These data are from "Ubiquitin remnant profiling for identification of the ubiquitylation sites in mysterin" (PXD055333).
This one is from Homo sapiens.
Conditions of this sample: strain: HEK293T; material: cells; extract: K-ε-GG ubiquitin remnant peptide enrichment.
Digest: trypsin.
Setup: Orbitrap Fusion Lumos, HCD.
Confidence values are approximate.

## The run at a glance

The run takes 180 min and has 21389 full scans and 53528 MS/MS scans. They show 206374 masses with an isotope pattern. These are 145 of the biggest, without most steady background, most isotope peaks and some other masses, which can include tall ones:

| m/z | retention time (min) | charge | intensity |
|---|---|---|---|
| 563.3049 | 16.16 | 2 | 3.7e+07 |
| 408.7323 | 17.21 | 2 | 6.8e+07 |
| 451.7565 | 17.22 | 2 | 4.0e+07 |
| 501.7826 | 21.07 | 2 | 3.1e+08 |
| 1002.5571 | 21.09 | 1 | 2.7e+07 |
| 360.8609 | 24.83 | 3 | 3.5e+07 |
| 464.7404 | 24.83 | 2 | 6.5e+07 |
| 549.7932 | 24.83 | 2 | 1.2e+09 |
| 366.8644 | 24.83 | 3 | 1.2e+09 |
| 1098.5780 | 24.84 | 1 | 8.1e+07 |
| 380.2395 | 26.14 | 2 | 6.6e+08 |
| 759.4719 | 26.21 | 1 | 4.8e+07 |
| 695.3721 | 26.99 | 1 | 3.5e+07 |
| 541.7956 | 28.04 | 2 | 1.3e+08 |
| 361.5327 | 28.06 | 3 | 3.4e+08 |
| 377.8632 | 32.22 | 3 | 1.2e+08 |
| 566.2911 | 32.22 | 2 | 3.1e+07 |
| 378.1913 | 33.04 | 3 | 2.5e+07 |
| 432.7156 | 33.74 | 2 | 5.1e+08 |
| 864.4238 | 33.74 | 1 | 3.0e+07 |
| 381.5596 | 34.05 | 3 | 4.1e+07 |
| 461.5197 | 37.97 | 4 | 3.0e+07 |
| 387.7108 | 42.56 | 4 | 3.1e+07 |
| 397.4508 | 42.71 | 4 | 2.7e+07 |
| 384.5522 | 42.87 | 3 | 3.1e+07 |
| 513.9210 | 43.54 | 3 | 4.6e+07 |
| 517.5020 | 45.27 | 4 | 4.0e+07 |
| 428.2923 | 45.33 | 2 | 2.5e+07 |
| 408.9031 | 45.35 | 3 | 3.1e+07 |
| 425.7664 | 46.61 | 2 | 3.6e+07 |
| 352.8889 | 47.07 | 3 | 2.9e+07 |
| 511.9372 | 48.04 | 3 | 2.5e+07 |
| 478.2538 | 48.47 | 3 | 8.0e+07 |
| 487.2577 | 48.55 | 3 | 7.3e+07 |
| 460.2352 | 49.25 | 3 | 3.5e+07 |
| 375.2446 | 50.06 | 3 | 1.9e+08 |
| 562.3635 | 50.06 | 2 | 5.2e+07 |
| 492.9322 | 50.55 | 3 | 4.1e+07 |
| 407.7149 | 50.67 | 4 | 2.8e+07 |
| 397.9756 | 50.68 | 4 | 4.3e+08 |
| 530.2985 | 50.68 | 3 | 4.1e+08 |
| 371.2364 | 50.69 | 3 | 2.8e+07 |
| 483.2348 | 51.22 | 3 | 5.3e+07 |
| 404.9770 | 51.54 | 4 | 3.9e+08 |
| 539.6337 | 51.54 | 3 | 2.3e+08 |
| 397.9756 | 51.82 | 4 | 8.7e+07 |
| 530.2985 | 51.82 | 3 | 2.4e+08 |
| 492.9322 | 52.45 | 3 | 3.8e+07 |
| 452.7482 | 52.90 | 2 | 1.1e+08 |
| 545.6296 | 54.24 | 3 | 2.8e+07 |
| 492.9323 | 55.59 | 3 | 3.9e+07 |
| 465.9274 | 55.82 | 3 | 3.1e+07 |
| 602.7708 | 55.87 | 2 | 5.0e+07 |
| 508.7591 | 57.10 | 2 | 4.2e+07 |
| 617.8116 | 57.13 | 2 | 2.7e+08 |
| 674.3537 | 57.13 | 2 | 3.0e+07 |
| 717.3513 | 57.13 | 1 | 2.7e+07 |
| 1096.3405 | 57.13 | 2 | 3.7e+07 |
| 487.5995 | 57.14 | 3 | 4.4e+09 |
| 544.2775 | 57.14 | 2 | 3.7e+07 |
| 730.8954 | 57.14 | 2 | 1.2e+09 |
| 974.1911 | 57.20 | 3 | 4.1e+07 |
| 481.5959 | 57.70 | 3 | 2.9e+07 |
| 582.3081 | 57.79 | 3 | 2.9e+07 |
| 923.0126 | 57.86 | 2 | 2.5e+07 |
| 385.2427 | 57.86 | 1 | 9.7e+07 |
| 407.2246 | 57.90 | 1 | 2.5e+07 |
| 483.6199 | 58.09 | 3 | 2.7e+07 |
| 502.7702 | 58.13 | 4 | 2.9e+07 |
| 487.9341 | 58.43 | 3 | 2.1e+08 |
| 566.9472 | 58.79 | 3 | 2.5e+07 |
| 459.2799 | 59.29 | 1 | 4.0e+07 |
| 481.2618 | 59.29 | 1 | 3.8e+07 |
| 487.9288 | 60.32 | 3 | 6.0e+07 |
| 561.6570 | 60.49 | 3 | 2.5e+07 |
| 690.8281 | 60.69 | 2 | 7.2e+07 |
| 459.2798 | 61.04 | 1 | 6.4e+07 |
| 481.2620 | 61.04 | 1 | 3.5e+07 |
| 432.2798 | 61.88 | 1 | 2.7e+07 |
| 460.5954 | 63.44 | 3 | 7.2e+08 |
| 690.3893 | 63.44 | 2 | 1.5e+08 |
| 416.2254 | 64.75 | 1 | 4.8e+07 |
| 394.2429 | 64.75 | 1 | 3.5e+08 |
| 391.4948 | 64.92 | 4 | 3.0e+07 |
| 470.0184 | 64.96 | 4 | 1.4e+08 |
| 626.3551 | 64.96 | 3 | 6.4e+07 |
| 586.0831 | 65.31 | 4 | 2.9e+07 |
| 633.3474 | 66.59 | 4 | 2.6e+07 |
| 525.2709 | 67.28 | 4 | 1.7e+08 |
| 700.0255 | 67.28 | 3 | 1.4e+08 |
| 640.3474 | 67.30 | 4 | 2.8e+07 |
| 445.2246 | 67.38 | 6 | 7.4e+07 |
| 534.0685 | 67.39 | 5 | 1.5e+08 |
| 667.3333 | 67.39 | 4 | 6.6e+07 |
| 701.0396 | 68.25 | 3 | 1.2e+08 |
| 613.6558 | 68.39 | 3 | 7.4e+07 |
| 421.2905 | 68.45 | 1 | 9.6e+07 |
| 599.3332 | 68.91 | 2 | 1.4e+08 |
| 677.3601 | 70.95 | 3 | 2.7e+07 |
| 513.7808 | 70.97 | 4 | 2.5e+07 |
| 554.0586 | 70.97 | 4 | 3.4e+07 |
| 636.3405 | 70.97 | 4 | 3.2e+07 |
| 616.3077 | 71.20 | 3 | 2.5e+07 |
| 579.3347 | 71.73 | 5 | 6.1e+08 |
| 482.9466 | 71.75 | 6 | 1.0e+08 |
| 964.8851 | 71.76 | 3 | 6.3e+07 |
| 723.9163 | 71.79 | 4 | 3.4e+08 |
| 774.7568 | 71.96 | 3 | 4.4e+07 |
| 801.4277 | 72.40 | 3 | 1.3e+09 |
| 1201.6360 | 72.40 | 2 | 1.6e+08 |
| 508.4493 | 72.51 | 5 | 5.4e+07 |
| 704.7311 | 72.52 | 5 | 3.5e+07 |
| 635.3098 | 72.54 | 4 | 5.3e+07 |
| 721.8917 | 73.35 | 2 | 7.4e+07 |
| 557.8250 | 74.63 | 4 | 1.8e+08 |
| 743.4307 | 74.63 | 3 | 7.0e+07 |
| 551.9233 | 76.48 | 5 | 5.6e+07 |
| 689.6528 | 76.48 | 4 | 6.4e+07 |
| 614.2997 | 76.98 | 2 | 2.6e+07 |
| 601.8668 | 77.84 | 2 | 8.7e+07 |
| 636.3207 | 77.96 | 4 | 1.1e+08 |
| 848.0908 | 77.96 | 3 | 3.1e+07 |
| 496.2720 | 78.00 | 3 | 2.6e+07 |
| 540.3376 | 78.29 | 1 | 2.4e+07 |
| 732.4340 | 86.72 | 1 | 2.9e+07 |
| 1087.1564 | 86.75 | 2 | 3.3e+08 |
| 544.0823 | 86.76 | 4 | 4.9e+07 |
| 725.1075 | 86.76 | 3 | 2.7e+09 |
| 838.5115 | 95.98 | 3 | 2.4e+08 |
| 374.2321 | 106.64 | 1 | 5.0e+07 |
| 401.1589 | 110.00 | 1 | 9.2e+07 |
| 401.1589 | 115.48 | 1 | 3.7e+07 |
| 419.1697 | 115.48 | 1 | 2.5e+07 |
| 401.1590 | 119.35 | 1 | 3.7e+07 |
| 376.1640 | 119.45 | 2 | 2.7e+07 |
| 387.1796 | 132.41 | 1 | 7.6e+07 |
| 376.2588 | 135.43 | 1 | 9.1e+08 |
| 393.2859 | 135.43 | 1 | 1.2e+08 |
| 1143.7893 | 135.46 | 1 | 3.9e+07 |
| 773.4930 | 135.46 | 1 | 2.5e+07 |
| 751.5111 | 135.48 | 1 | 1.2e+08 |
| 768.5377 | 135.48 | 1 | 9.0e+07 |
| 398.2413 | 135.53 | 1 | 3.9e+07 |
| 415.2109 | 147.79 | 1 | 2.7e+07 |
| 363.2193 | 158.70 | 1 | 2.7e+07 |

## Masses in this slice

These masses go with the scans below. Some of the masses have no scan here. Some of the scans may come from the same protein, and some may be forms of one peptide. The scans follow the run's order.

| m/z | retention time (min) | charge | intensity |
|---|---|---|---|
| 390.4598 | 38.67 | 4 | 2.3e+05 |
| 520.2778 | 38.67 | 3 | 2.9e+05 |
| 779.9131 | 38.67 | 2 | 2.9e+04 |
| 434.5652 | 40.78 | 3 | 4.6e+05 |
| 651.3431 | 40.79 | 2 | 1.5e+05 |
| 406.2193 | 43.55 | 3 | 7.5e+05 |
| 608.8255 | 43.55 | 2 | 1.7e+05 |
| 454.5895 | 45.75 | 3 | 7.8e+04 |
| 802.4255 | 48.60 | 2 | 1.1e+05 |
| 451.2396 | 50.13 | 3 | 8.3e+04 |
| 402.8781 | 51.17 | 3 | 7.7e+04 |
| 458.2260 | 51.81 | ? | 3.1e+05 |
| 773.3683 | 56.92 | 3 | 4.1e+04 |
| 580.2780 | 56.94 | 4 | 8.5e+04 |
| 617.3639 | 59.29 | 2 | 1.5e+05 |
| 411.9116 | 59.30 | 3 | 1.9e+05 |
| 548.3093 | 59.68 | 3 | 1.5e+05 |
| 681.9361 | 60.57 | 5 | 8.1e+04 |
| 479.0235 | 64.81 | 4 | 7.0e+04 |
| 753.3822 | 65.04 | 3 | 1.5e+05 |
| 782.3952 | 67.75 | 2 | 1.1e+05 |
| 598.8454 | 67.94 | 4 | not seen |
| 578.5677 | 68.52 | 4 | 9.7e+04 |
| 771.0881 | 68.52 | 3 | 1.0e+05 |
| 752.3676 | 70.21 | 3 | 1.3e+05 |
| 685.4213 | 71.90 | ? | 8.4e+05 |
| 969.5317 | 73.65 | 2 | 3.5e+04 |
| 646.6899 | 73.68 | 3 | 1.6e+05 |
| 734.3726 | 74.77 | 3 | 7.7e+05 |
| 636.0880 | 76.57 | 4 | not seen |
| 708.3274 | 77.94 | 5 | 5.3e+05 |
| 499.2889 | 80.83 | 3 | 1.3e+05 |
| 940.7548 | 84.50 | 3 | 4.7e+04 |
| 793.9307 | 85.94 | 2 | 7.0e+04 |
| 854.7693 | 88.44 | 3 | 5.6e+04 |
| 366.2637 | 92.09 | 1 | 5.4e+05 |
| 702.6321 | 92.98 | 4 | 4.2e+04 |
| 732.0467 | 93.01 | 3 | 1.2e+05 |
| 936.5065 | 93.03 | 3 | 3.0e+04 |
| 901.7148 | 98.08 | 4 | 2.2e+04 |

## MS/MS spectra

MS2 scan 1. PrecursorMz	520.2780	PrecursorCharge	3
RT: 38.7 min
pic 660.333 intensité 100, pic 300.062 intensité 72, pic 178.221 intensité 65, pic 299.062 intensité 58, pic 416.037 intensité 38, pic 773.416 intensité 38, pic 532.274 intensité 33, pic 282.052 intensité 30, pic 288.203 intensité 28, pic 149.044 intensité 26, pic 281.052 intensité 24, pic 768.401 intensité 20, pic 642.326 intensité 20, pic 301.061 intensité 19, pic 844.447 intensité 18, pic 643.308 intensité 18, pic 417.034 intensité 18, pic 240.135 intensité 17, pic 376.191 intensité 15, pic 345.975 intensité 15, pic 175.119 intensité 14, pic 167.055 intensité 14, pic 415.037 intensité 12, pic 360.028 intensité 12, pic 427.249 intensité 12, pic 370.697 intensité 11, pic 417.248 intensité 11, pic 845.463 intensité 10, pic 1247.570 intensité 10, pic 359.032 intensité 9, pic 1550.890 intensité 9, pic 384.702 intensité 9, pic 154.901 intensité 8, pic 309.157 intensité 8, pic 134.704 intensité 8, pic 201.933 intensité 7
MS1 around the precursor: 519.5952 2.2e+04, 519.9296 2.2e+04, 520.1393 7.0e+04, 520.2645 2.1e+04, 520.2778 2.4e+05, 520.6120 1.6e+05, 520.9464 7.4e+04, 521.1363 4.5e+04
Fragment assignments: 175.119: y1, 288.203: y2, 417.248: y3, 532.274: y4, 660.333: y5, 773.416: y6, 844.447: y7, 642.326: y5-H2O, 643.308: y5-NH3, 240.135: b2-H2O, 768.401: b6-H2O, 384.702: b6-H2O 2+
Candidate sequences:
1. EKSQK(+114.04)AIQDEIR, 90%
2. EK(+114.04)SQKAIQDEIR, 5%
Same sequence; the site is what is uncertain.

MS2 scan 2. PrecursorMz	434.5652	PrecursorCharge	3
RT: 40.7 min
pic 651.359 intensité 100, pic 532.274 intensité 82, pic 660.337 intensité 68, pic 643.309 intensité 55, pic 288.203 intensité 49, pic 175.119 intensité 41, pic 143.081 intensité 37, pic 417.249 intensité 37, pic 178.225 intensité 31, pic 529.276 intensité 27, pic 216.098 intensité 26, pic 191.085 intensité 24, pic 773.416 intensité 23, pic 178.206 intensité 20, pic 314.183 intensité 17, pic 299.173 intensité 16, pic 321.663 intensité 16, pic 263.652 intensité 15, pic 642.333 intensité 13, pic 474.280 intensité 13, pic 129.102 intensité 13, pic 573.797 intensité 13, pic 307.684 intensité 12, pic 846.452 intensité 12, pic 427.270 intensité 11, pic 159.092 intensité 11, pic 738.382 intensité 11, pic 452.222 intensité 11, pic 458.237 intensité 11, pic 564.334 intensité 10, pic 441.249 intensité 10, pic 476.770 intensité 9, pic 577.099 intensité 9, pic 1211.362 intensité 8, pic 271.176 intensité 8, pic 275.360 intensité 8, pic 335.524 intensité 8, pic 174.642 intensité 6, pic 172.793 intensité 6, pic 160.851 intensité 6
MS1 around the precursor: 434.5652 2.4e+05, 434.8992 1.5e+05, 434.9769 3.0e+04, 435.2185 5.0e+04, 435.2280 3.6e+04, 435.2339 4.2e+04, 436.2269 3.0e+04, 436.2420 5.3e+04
Against scan 1, the neutral mass is about 257.14 Da lighter. Recurring here: that scan's y1, y2, y3, y4, y5 and y6.
Fragment assignments: 175.119: y1, 288.203: y2, 417.249: y3, 532.274: y4, 660.337: y5, 773.416: y6, 216.098: b2, 458.237: b3, 529.276: b4, 271.176: y2-NH3, 643.309: y5-NH3, 321.663: y5-H2O 2+, 314.183: int. K(+114.04)A, 427.270: int. K(+114.04)AI
Candidate sequences:
1. SQK(+114.04)AIQDEIR, 99%

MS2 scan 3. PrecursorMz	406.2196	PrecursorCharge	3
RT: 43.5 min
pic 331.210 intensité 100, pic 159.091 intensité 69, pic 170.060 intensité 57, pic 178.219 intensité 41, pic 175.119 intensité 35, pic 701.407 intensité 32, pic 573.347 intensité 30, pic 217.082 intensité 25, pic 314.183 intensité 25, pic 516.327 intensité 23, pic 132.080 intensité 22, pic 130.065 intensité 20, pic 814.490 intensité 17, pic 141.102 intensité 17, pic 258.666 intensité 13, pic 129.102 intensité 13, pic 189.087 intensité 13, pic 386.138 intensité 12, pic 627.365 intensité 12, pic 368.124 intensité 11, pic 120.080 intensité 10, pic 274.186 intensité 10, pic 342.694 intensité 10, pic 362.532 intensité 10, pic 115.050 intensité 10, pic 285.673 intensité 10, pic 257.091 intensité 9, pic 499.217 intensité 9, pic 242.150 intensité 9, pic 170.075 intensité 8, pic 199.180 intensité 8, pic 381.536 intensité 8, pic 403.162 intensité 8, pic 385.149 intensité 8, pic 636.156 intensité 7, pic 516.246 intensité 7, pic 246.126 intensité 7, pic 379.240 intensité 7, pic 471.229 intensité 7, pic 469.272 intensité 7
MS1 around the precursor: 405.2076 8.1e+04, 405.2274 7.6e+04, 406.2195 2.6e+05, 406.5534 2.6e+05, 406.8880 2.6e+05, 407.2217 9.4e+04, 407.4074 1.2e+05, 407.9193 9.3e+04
Fragment assignments: 175.119: y1, 274.186: y2, 331.210: y3, 573.347: y4, 701.407: y5, 814.490: y6, 403.162: b3, 516.246: b4, 314.183: y3-NH3, 342.694: y5-NH3 2+, 385.149: b3-H2O, 246.126: a2, 189.087: int. SE-CO, 217.082: int. SE, 242.150: int. IQ, 159.091: imm W
Candidate sequences:
1. WSEIQK(+114.04)GVR, 99%

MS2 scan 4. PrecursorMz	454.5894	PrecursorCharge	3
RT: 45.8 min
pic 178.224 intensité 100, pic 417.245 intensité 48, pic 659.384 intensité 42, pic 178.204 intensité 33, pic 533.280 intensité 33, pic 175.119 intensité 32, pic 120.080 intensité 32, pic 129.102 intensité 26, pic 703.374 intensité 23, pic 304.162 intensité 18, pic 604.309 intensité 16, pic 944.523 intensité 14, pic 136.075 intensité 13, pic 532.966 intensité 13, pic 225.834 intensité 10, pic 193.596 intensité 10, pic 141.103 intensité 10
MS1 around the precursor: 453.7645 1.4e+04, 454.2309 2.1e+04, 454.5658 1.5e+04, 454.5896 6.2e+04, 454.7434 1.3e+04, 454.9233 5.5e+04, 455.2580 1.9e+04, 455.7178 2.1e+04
Fragment assignments: 175.119: y1, 304.162: y2, 417.245: y3, 659.384: y4, 944.523: y7, 533.280: b5, 604.309: b6, 703.374: b7, 120.080: imm F
Candidate sequences:
1. KFAADAVK(+114.04)LER, 99%

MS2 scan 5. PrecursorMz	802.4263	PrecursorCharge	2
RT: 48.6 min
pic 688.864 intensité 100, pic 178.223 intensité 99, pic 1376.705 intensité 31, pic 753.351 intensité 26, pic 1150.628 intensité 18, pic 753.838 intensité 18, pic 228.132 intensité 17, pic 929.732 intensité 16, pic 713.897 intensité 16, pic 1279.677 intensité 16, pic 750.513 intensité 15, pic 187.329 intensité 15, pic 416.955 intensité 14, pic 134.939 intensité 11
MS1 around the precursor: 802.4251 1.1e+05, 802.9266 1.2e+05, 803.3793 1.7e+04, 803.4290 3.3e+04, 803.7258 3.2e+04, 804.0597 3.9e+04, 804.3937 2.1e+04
Fragment assignments: 1150.628: y9, 1279.677: y10, 1376.705: y11, 688.864: y11 2+, 228.132: b2
Candidate sequences:
1. INPELNQK(+114.04)GYSVK, 70%
2. INPELNQKGYSVK(+114.04), 20%
Same sequence; the site is what is uncertain.

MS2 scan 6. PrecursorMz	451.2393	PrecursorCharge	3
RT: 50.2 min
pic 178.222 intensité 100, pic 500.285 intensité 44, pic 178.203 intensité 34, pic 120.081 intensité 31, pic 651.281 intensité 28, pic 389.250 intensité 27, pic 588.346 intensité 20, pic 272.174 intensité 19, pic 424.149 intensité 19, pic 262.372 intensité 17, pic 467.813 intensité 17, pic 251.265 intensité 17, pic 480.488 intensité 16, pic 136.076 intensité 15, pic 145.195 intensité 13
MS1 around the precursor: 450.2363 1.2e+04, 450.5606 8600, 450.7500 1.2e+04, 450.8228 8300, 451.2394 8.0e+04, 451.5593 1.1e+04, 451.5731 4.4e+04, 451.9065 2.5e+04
Fragment assignments: 389.250: y2, 588.346: y4, 424.149: b3, 651.281: b5, 500.285: y3-NH3, 120.081: imm F
Candidate sequences:
1. FM(+15.99)ELNLAQK(+114.04)K, 75%
2. FM(+15.99)ELNLAQKK(+114.04), 15%
Same sequence; the site is what is uncertain.

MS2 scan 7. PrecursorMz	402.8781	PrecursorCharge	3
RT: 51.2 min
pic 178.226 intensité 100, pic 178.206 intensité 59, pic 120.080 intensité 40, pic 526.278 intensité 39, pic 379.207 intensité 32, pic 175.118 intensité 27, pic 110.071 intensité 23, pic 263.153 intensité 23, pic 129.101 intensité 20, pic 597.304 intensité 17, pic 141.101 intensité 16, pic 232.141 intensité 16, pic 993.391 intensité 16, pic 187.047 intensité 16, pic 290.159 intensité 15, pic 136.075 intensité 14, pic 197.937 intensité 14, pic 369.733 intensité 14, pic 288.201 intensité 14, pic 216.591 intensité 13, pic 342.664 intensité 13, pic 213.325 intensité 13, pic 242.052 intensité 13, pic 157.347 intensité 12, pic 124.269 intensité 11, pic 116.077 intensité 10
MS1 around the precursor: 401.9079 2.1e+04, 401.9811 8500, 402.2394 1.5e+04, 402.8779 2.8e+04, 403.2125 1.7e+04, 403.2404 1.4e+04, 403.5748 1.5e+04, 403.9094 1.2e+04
Fragment assignments: 175.118: y1, 232.141: y2, 379.207: y3, 526.278: y4, 597.304: y5, 110.071: imm H, 120.080: imm F
Candidate sequences:
1. HMK(+114.04)VAFFGR, 85%

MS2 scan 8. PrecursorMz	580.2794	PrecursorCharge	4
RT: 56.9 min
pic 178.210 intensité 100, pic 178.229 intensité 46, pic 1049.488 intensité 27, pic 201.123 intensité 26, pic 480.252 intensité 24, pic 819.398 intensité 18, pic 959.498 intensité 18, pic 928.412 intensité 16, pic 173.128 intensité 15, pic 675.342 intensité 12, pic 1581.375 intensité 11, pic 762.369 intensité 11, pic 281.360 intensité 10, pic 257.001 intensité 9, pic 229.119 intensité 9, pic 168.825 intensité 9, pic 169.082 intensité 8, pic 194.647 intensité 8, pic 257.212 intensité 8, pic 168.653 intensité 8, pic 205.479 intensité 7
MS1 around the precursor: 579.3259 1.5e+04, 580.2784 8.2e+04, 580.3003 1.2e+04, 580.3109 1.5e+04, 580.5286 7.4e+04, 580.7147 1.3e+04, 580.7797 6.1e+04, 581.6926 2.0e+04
Fragment assignments: 675.342: y4, 762.369: y5, 819.398: y6, 1049.488: y8, 229.119: b2, 201.123: a2
Candidate sequences:
1. VEGTDGHEAFLLTEGSEEK(+114.04)R, 90%

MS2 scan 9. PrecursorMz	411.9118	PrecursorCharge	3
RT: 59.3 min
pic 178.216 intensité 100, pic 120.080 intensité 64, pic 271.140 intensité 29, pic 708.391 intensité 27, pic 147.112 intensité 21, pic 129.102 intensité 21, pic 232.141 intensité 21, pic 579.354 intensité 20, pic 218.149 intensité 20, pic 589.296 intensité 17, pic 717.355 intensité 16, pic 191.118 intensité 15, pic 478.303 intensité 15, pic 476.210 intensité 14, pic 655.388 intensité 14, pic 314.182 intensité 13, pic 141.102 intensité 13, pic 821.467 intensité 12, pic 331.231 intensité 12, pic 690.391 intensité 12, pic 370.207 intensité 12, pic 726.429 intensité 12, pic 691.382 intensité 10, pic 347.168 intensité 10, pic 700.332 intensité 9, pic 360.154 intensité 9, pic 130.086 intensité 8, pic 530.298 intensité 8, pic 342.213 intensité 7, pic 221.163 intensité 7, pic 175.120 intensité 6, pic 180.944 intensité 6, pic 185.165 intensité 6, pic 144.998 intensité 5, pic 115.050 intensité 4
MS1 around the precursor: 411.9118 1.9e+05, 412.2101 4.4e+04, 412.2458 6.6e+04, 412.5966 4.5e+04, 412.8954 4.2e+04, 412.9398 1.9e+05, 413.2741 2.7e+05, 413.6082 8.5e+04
Fragment assignments: 147.112: y1, 218.149: y2, 331.231: y3, 478.303: y4, 579.354: y5, 708.391: y6, 821.467: y7, 314.182: b2, 655.388: b5, 129.102: y1-H2O, 130.086: y1-NH3, 690.391: y6-H2O, 370.207: b6-NH3 2+, 342.213: int. K(+114.04)V, 120.080: imm F
Candidate sequences:
1. AK(+114.04)VLETFLAK, 99%

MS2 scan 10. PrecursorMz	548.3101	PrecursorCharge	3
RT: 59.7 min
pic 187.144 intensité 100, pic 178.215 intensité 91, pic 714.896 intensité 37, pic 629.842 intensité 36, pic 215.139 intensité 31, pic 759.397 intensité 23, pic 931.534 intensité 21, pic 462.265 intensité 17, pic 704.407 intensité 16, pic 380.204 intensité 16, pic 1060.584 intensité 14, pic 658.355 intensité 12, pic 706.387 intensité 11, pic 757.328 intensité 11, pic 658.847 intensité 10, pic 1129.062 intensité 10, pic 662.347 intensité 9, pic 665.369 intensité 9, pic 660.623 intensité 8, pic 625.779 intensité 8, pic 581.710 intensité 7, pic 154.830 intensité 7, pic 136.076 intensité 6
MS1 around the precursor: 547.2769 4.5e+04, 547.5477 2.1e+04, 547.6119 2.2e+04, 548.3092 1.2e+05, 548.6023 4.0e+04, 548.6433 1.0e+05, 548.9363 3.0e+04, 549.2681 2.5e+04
Fragment assignments: 462.265: y4, 704.407: y5, 931.534: y7, 1060.584: y8, 629.842: y10 2+, 658.355: y11 2+, 714.896: y12 2+, 215.139: b2, 706.387: y12-NH3 2+, 187.144: a2
Candidate sequences:
1. TILGPTENIK(+114.04)SISR, 99%

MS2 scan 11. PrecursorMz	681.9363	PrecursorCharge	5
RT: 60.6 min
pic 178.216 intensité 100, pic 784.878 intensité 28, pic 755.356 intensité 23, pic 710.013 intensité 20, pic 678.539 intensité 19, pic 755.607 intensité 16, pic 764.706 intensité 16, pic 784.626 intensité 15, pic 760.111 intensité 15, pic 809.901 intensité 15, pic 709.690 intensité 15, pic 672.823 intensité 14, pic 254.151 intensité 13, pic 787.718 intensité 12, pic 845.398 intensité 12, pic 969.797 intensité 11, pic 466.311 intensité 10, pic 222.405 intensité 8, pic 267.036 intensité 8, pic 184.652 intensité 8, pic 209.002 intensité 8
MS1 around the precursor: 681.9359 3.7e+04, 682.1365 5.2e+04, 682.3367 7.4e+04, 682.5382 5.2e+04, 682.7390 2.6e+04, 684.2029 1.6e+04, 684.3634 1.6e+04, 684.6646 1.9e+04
Fragment assignments: no assignments
Candidate sequences: unidentified

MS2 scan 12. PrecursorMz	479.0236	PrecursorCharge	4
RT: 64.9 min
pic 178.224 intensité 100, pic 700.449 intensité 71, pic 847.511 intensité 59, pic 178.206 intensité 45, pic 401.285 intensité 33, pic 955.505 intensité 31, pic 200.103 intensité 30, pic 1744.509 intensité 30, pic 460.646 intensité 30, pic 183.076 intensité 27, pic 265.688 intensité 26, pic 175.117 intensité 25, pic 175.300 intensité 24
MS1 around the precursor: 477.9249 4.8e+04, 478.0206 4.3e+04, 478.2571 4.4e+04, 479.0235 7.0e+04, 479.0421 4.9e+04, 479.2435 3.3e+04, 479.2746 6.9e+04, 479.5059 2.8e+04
Fragment assignments: 175.117: y1, 401.285: y3, 700.449: y5, 847.511: y6, 200.103: b2, 183.076: b2-NH3
Candidate sequences:
1. AQVARPGGDTIFGK(+114.04)IIR, 90%

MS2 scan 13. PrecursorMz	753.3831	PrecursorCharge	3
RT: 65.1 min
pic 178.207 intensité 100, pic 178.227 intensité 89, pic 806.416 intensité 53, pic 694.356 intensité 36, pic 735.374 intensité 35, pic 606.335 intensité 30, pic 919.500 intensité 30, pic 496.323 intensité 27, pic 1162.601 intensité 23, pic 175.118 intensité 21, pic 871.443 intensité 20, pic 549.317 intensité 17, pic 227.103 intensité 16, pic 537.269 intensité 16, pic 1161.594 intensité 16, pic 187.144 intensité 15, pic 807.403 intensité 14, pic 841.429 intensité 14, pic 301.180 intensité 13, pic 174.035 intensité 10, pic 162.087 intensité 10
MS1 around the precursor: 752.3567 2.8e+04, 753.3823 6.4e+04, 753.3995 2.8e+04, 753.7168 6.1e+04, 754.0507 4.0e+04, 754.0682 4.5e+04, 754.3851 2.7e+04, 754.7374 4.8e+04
Fragment assignments: 175.118: y1, 549.317: y4, 606.335: y5, 735.374: y6, 806.416: y7, 919.500: y8, 1161.594: y12, 694.356: y14 2+, 871.443: b7, 227.103: int. PE
Candidate sequences:
1. IQK(+114.04)AQGMPEGGGALAEGFQVR, 90%

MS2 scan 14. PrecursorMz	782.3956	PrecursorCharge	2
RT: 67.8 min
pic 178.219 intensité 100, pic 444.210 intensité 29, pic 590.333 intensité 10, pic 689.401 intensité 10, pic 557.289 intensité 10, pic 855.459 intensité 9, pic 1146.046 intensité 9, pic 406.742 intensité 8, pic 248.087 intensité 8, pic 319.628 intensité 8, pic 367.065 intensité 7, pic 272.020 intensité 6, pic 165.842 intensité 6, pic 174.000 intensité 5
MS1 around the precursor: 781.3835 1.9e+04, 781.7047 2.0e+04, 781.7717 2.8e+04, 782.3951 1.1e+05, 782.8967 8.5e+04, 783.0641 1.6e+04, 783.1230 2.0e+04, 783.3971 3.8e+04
Fragment assignments: 248.087: y2, 444.210: y4, 557.289: y5, 590.333: int. AYK(+114.04)I
Candidate sequences:
1. VNSMVAYK(+114.04)IPVND, 90%

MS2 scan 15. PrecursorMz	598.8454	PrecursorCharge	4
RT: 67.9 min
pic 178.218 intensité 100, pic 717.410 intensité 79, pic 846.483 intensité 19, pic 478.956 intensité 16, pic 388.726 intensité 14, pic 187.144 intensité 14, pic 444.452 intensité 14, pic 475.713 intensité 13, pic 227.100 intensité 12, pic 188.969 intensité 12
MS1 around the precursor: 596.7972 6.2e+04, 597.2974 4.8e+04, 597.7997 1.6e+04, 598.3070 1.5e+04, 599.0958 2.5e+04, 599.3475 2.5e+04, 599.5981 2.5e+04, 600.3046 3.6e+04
Fragment assignments: 187.144: y3 2+, 717.410: y11 2+, 846.483: b8
Candidate sequences:
1. GISTKPVYIPEVELNHK(+114.04)LIK, 55%
2. GISTKPVYIPEVELNHKLIK(+114.04), 5%
Same sequence; the site is what is uncertain.

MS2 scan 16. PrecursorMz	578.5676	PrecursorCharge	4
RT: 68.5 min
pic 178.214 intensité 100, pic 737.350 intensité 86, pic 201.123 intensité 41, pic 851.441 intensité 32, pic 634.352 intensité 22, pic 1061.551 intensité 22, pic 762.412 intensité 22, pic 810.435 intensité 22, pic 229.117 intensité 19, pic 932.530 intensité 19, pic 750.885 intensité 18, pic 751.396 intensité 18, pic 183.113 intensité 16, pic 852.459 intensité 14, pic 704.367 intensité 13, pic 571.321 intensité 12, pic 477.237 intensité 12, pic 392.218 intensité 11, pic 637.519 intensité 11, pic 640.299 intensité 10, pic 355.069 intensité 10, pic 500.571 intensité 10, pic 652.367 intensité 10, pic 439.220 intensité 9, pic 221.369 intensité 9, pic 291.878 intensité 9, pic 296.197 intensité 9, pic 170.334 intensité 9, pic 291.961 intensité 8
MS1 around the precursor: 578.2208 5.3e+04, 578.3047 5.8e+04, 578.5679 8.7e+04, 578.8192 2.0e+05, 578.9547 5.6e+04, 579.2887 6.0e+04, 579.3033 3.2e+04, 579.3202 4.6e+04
Fragment assignments: 392.218: y4, 634.352: y5, 762.412: y6, 932.530: y8, 1061.551: y9, 750.885: y13 2+, 229.117: b2, 439.220: b4-H2O, 201.123: a2, 571.321: int. IQK(+114.04)S
Candidate sequences:
1. EVIDLLKPDQVEGIQK(+114.04)SGTK, 90%

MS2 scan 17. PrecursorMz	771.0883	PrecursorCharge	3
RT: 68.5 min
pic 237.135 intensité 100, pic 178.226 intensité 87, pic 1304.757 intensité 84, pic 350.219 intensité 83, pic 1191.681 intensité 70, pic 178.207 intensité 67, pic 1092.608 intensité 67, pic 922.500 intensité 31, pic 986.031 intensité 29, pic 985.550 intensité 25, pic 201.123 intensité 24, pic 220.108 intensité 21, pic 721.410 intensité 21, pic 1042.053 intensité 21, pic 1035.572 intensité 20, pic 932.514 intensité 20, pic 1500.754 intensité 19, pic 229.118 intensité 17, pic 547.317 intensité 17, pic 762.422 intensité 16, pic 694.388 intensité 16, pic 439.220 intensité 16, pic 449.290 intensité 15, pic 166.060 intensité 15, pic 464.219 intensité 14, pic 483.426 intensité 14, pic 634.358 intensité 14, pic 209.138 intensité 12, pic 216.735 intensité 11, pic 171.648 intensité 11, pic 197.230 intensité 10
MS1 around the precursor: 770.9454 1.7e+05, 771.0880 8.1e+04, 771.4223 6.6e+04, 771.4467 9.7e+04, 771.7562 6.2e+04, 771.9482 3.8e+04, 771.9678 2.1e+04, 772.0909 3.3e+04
The same neutral mass as scan 16, at another charge and at about the same time. The peaks in common include that scan's b2, y5, y6 and y8.
Fragment assignments: 634.358: y5, 762.422: y6, 932.514: y8, 1500.754: y13, 985.550: y17 2+, 1042.053: y18 2+, 229.118: b2, 439.220: b4-H2O, 201.123: a2
Candidate sequences:
1. EVIDLLKPDQVEGIQK(+114.04)SGTK, 85%

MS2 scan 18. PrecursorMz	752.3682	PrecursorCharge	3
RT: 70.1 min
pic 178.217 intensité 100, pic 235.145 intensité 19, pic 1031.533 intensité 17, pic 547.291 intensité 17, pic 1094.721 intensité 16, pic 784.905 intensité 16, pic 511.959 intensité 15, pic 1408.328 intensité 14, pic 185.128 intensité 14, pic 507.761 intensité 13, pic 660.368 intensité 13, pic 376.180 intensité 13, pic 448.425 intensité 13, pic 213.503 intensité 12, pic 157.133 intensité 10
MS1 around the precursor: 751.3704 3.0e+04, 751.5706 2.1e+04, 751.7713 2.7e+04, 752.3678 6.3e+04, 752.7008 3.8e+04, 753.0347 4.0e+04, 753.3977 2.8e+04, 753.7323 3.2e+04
Fragment assignments: 547.291: y5, 660.368: y6, 1031.533: y8, 507.761: y8-NH3 2+
Candidate sequences:
1. WLHNEDQMAVEK(+114.04)LSDGIR, 60%

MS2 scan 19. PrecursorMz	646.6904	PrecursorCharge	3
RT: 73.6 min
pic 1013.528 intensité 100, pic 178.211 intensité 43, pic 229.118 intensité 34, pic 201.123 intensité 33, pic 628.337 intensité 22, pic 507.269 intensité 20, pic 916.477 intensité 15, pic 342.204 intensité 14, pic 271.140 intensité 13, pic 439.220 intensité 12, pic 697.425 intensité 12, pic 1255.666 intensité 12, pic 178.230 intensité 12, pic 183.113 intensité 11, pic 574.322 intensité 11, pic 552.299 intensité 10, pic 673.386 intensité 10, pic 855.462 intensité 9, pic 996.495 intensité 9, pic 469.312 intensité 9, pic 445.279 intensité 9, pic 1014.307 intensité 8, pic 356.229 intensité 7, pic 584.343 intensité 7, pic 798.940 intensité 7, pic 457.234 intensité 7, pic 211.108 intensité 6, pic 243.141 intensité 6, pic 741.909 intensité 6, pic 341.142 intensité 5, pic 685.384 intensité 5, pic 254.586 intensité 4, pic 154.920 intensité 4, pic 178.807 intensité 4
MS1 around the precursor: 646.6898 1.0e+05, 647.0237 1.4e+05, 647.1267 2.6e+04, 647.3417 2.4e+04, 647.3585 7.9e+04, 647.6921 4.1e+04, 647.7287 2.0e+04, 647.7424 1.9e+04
Fragment assignments: 445.279: y4, 574.322: y5, 673.386: y6, 916.477: y8, 1013.528: y9, 507.269: y9 2+, 1255.666: y10, 628.337: y10 2+, 798.940: y13 2+, 229.118: b2, 342.204: b3, 457.234: b4, 996.495: y9-NH3, 211.108: b2-H2O, 439.220: b4-H2O, 552.299: b5-H2O, 201.123: a2, 356.229: int. LK(+114.04), 469.312: int. LLK(+114.04), 584.343: int. DLLK(+114.04)
Candidate sequences:
1. EVIDLLK(+114.04)PDQVEGIQK, 99%

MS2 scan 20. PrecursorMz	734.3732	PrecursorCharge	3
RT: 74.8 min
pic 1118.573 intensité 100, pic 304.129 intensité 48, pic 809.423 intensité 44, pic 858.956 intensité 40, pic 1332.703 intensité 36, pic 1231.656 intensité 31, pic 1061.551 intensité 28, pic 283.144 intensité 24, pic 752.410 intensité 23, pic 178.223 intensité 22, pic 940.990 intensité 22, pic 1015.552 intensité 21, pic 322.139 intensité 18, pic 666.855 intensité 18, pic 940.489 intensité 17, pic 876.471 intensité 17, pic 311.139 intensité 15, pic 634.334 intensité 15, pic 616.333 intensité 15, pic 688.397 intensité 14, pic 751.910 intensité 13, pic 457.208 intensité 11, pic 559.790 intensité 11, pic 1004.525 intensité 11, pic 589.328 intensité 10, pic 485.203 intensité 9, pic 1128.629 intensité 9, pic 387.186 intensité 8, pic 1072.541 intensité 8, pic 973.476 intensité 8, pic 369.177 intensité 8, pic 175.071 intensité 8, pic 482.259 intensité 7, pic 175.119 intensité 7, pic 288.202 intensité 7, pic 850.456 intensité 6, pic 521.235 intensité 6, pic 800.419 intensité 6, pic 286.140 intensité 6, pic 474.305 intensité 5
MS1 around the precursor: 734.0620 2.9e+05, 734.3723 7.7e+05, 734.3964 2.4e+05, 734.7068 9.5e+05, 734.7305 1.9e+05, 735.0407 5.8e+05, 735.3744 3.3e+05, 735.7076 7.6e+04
Fragment assignments: no assignments
Candidate sequences: no confident match

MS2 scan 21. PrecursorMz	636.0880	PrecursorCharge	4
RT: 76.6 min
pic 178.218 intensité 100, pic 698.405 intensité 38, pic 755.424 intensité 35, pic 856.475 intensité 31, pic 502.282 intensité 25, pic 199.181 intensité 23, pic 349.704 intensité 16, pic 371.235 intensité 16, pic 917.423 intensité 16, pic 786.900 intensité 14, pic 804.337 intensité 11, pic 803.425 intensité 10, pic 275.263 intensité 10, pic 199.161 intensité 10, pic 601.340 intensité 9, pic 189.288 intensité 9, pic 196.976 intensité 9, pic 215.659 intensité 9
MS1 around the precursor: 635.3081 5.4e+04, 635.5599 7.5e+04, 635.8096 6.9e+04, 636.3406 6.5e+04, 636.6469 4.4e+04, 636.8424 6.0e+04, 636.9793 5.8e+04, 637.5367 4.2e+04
Fragment assignments: 371.235: y3, 502.282: y4, 601.340: y5, 698.405: y6, 349.704: y6 2+, 755.424: y7, 856.475: y8, 804.337: b8, 917.423: b9, 786.900: b14 2+
Candidate sequences:
1. KGDSSAEELK(+114.04)LATQLTGPVMPVR, 90%

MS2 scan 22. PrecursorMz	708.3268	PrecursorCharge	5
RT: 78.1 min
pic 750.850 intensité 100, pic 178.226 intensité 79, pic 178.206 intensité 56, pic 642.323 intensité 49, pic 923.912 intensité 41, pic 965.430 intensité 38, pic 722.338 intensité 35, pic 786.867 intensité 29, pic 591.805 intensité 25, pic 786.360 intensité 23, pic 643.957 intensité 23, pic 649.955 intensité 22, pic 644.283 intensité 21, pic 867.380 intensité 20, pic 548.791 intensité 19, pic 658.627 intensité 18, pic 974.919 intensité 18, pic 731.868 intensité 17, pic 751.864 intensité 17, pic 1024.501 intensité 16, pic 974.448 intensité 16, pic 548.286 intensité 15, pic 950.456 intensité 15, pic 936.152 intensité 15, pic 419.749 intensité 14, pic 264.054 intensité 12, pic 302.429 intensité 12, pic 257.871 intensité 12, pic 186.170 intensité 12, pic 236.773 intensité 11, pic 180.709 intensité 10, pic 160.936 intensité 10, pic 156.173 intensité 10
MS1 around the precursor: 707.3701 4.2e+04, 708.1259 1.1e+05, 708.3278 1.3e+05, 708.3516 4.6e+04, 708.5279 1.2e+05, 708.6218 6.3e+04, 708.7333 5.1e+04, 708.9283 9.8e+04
Fragment assignments: no assignments
Candidate sequences: not identified

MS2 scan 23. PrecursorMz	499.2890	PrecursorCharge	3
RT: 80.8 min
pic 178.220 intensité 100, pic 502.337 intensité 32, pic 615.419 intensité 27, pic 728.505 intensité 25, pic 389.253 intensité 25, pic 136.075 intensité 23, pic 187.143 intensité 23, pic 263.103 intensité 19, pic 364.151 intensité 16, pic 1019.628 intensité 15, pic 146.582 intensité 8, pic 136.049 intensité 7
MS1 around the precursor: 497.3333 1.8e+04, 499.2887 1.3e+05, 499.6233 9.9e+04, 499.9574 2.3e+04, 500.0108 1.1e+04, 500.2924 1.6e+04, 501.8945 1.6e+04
Fragment assignments: 389.253: y2, 502.337: y3, 615.419: y4, 728.505: y5, 1019.628: y7, 263.103: b2, 364.151: b3, 136.075: imm Y
Candidate sequences:
1. FDTIYQILLK(+114.04)K, 98%

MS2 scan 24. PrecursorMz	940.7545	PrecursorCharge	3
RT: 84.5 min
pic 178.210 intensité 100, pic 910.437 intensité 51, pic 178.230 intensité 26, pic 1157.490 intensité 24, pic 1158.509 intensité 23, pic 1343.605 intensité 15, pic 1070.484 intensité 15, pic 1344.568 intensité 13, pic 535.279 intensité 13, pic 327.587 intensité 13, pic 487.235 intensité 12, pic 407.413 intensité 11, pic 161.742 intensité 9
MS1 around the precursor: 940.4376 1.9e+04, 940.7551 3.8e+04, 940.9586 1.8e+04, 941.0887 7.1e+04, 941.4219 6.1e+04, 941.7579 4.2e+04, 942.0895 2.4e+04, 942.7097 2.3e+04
Fragment assignments: 535.279: y5, 910.437: y8, 1070.484: y9, 1157.490: y10
Candidate sequences:
1. EVSYGEGK(+114.04)ALAEEWSC(+57.02)PFMETSAK, 60%

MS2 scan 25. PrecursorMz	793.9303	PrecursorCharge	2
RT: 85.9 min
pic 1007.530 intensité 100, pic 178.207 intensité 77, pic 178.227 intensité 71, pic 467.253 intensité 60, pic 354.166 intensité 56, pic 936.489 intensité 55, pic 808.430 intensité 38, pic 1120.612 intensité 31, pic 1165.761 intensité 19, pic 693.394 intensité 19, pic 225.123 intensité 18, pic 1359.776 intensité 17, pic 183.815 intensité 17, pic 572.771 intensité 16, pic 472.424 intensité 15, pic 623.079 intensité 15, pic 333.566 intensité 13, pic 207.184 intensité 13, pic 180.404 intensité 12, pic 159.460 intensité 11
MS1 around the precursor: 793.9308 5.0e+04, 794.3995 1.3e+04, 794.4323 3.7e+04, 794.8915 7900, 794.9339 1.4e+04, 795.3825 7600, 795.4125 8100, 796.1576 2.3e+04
Fragment assignments: 808.430: y5, 936.489: y6, 1007.530: y7, 1120.612: y8, 225.123: b2, 354.166: b3, 467.253: b4
Candidate sequences:
1. (-17.03)-QLELLAQDYK(+114.04)LR, 99%

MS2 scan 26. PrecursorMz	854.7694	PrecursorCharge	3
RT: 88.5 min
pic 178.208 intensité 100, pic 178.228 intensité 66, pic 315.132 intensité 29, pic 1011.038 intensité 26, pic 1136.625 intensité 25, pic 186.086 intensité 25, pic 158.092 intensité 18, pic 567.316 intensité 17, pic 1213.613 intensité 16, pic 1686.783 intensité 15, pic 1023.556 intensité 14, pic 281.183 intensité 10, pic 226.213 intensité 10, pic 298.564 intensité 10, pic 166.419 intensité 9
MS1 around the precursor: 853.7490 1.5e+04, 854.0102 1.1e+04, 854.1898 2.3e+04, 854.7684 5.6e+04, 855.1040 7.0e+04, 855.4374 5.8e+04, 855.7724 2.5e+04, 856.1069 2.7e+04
Fragment assignments: 567.316: y5, 1023.556: y8, 1136.625: y9, 186.086: b2, 315.132: b3, 158.092: a2
Candidate sequences:
1. NAELDPVTTEEQVLDVK(+114.04)GYLSK, 60%

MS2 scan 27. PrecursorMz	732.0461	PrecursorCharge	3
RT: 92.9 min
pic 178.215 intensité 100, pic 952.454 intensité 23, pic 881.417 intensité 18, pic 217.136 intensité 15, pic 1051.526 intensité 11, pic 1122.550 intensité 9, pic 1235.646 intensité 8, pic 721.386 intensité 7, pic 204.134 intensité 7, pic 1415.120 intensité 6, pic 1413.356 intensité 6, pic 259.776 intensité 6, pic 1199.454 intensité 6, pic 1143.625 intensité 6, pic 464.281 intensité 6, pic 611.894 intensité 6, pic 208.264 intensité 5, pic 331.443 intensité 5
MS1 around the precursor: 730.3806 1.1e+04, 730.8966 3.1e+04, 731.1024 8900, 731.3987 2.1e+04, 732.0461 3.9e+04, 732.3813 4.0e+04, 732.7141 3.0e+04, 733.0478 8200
Fragment assignments: 204.134: y2, 464.281: y4, 721.386: y6, 881.417: y7, 952.454: y8, 1051.526: y9, 1122.550: y10, 1235.646: y11, 1143.625: b9, 217.136: a2
Candidate sequences:
1. IMTEK(+114.04)ELLAVAC(+57.02)EQFLGK, 90%

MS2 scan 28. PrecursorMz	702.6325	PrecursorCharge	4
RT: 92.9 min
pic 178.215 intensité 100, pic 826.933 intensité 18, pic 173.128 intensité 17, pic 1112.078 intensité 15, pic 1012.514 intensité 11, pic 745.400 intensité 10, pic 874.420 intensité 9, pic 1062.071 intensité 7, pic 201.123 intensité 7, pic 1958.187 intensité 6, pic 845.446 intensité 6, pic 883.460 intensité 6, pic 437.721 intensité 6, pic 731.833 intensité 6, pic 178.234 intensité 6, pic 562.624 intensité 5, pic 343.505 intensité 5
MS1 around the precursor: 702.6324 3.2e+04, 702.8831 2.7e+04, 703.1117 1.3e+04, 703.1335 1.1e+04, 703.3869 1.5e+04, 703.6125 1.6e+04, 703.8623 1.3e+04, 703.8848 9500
Fragment assignments: 745.400: y11 2+, 826.933: y12 2+, 883.460: y13 2+, 1112.078: y17 2+, 201.123: b2, 845.446: b21 3+, 173.128: a2
Candidate sequences:
1. SILGTLTVEQIYQDRDQFAK(+114.04)LVR, 90%

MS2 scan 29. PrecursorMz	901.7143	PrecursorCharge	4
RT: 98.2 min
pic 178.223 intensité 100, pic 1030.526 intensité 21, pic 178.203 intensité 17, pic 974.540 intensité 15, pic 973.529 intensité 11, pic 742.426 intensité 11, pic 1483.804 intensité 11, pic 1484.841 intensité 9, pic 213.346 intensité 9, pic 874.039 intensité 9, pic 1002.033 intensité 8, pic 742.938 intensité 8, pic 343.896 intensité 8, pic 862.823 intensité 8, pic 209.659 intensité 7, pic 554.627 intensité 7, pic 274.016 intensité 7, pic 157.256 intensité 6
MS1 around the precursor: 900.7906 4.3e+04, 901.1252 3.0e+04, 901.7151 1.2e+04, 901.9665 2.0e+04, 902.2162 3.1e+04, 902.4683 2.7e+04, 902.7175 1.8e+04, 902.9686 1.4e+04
Fragment assignments: 974.540: y8, 742.426: y12 2+, 1002.033: y17 2+, 1030.526: y18 2+, 973.529: b7
Candidate sequences:
1. FLK(+114.04)NIGWGTDQGIGGFGEEPGIK(+114.04)SQLMNLIR, 30%

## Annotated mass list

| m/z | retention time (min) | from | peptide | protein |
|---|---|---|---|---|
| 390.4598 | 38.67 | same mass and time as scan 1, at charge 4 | EKSQK(+114.04)AIQDEIR (site uncertain) | MAD2L1 |
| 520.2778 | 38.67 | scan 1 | EKSQK(+114.04)AIQDEIR (site uncertain) | MAD2L1 |
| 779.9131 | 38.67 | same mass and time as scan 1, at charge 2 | EKSQK(+114.04)AIQDEIR (site uncertain) | MAD2L1 |
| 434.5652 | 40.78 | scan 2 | SQK(+114.04)AIQDEIR | MAD2L1 |
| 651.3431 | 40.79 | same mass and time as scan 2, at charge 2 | SQK(+114.04)AIQDEIR | MAD2L1 |
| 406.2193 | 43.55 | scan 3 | WSEIQK(+114.04)GVR | CMAS |
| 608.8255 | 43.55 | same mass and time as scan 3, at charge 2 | WSEIQK(+114.04)GVR | CMAS |
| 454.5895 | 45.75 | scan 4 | KFAADAVK(+114.04)LER | TALDO1 |
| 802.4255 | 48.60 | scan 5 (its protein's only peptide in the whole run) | INPELNQK(+114.04)GYSVK (site uncertain) | MAP2K6 (rests on one peptide) |
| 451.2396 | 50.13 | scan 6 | FM(+15.99)ELNLAQK(+114.04)K (site uncertain) | VBP1 |
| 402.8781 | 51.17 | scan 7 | HMK(+114.04)VAFFGR | MFN2 (or a close relative) |
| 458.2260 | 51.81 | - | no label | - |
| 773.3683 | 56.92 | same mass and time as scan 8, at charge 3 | VEGTDGHEAFLLTEGSEEK(+114.04)R | MFN2 |
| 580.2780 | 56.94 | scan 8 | VEGTDGHEAFLLTEGSEEK(+114.04)R | MFN2 |
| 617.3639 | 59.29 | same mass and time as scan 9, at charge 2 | AK(+114.04)VLETFLAK | TRIM25 |
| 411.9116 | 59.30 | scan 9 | AK(+114.04)VLETFLAK | TRIM25 |
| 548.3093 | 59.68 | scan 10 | TILGPTENIK(+114.04)SISR | PMPCB |
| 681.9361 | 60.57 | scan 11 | no label | - |
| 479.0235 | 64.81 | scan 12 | AQVARPGGDTIFGK(+114.04)IIR | HINT1 |
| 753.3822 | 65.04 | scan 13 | IQK(+114.04)AQGMPEGGGALAEGFQVR | MFN2 |
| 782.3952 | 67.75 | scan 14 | VNSMVAYK(+114.04)IPVND | MAD2L1 |
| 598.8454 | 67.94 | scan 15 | GISTKPVYIPEVELNHK(+114.04)LIK (uncertain) | TRIM25, if the peptide is right |
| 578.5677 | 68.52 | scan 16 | EVIDLLKPDQVEGIQK(+114.04)SGTK | KTN1 |
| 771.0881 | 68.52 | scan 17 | EVIDLLKPDQVEGIQK(+114.04)SGTK | KTN1 |
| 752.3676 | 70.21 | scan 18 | WLHNEDQMAVEK(+114.04)LSDGIR (uncertain) | TALDO1, if the peptide is right |
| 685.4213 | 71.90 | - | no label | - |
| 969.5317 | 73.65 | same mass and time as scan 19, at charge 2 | EVIDLLK(+114.04)PDQVEGIQK | KTN1 |
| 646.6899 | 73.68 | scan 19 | EVIDLLK(+114.04)PDQVEGIQK | KTN1 |
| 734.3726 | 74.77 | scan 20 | no label | - |
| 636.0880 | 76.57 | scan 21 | KGDSSAEELK(+114.04)LATQLTGPVMPVR | RPL13 |
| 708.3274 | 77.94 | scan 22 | no label | - |
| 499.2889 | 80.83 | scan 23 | FDTIYQILLK(+114.04)K | TRIM25 |
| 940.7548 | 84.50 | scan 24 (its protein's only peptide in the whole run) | EVSYGEGK(+114.04)ALAEEWSC(+57.02)PFMETSAK (uncertain) | RAP2B, if the peptide is right (rests on one peptide) |
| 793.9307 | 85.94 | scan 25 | (-17.03)-QLELLAQDYK(+114.04)LR | MFN2 |
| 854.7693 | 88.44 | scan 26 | NAELDPVTTEEQVLDVK(+114.04)GYLSK (uncertain) | MFN2, if the peptide is right |
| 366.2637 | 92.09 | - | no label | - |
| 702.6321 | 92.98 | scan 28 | SILGTLTVEQIYQDRDQFAK(+114.04)LVR | FLOT2 |
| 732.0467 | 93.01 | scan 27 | IMTEK(+114.04)ELLAVAC(+57.02)EQFLGK | FLOT2 |
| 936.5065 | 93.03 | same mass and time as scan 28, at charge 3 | SILGTLTVEQIYQDRDQFAK(+114.04)LVR | FLOT2 |
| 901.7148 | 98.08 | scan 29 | FLK(+114.04)NIGWGTDQGIGGFGEEPGIK(+114.04)SQLMNLIR (only a guess) | IER3IP1, if the peptide is right |

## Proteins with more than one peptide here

- Scans 1, 2 and 14: 3 peptides of Mitotic spindle assembly checkpoint protein MAD2A (MAD2L1, Q13257). These scans cover residues 118-129 and 193-205 of its 205 residues.
- Scans 7, 8, 13 and 25: 4 peptides of Mitofusin-2 (MFN2, O95140). These scans cover residues 96-104, 136-155, 314-334 and 407-418 of its 757 residues. 1 of the peptides could also come from a close relative. Scan 26 may belong here too.
- Scans 9 and 23: 2 peptides of E3 ubiquitin/ISG15 ligase TRIM25 (TRIM25, Q14258). These scans cover residues 274-284 and 438-447 of its 630 residues. Scan 15 may belong here too.
- Scans 16, 17 and 19: 2 peptides of Kinectin (KTN1, Q86UP2). These scans cover residues 250-269 of its 1357 residues.
- Scans 27 and 28: 2 peptides of Flotillin-2 (FLOT2, Q14254). These scans cover residues 77-94 and 113-135 of its 428 residues.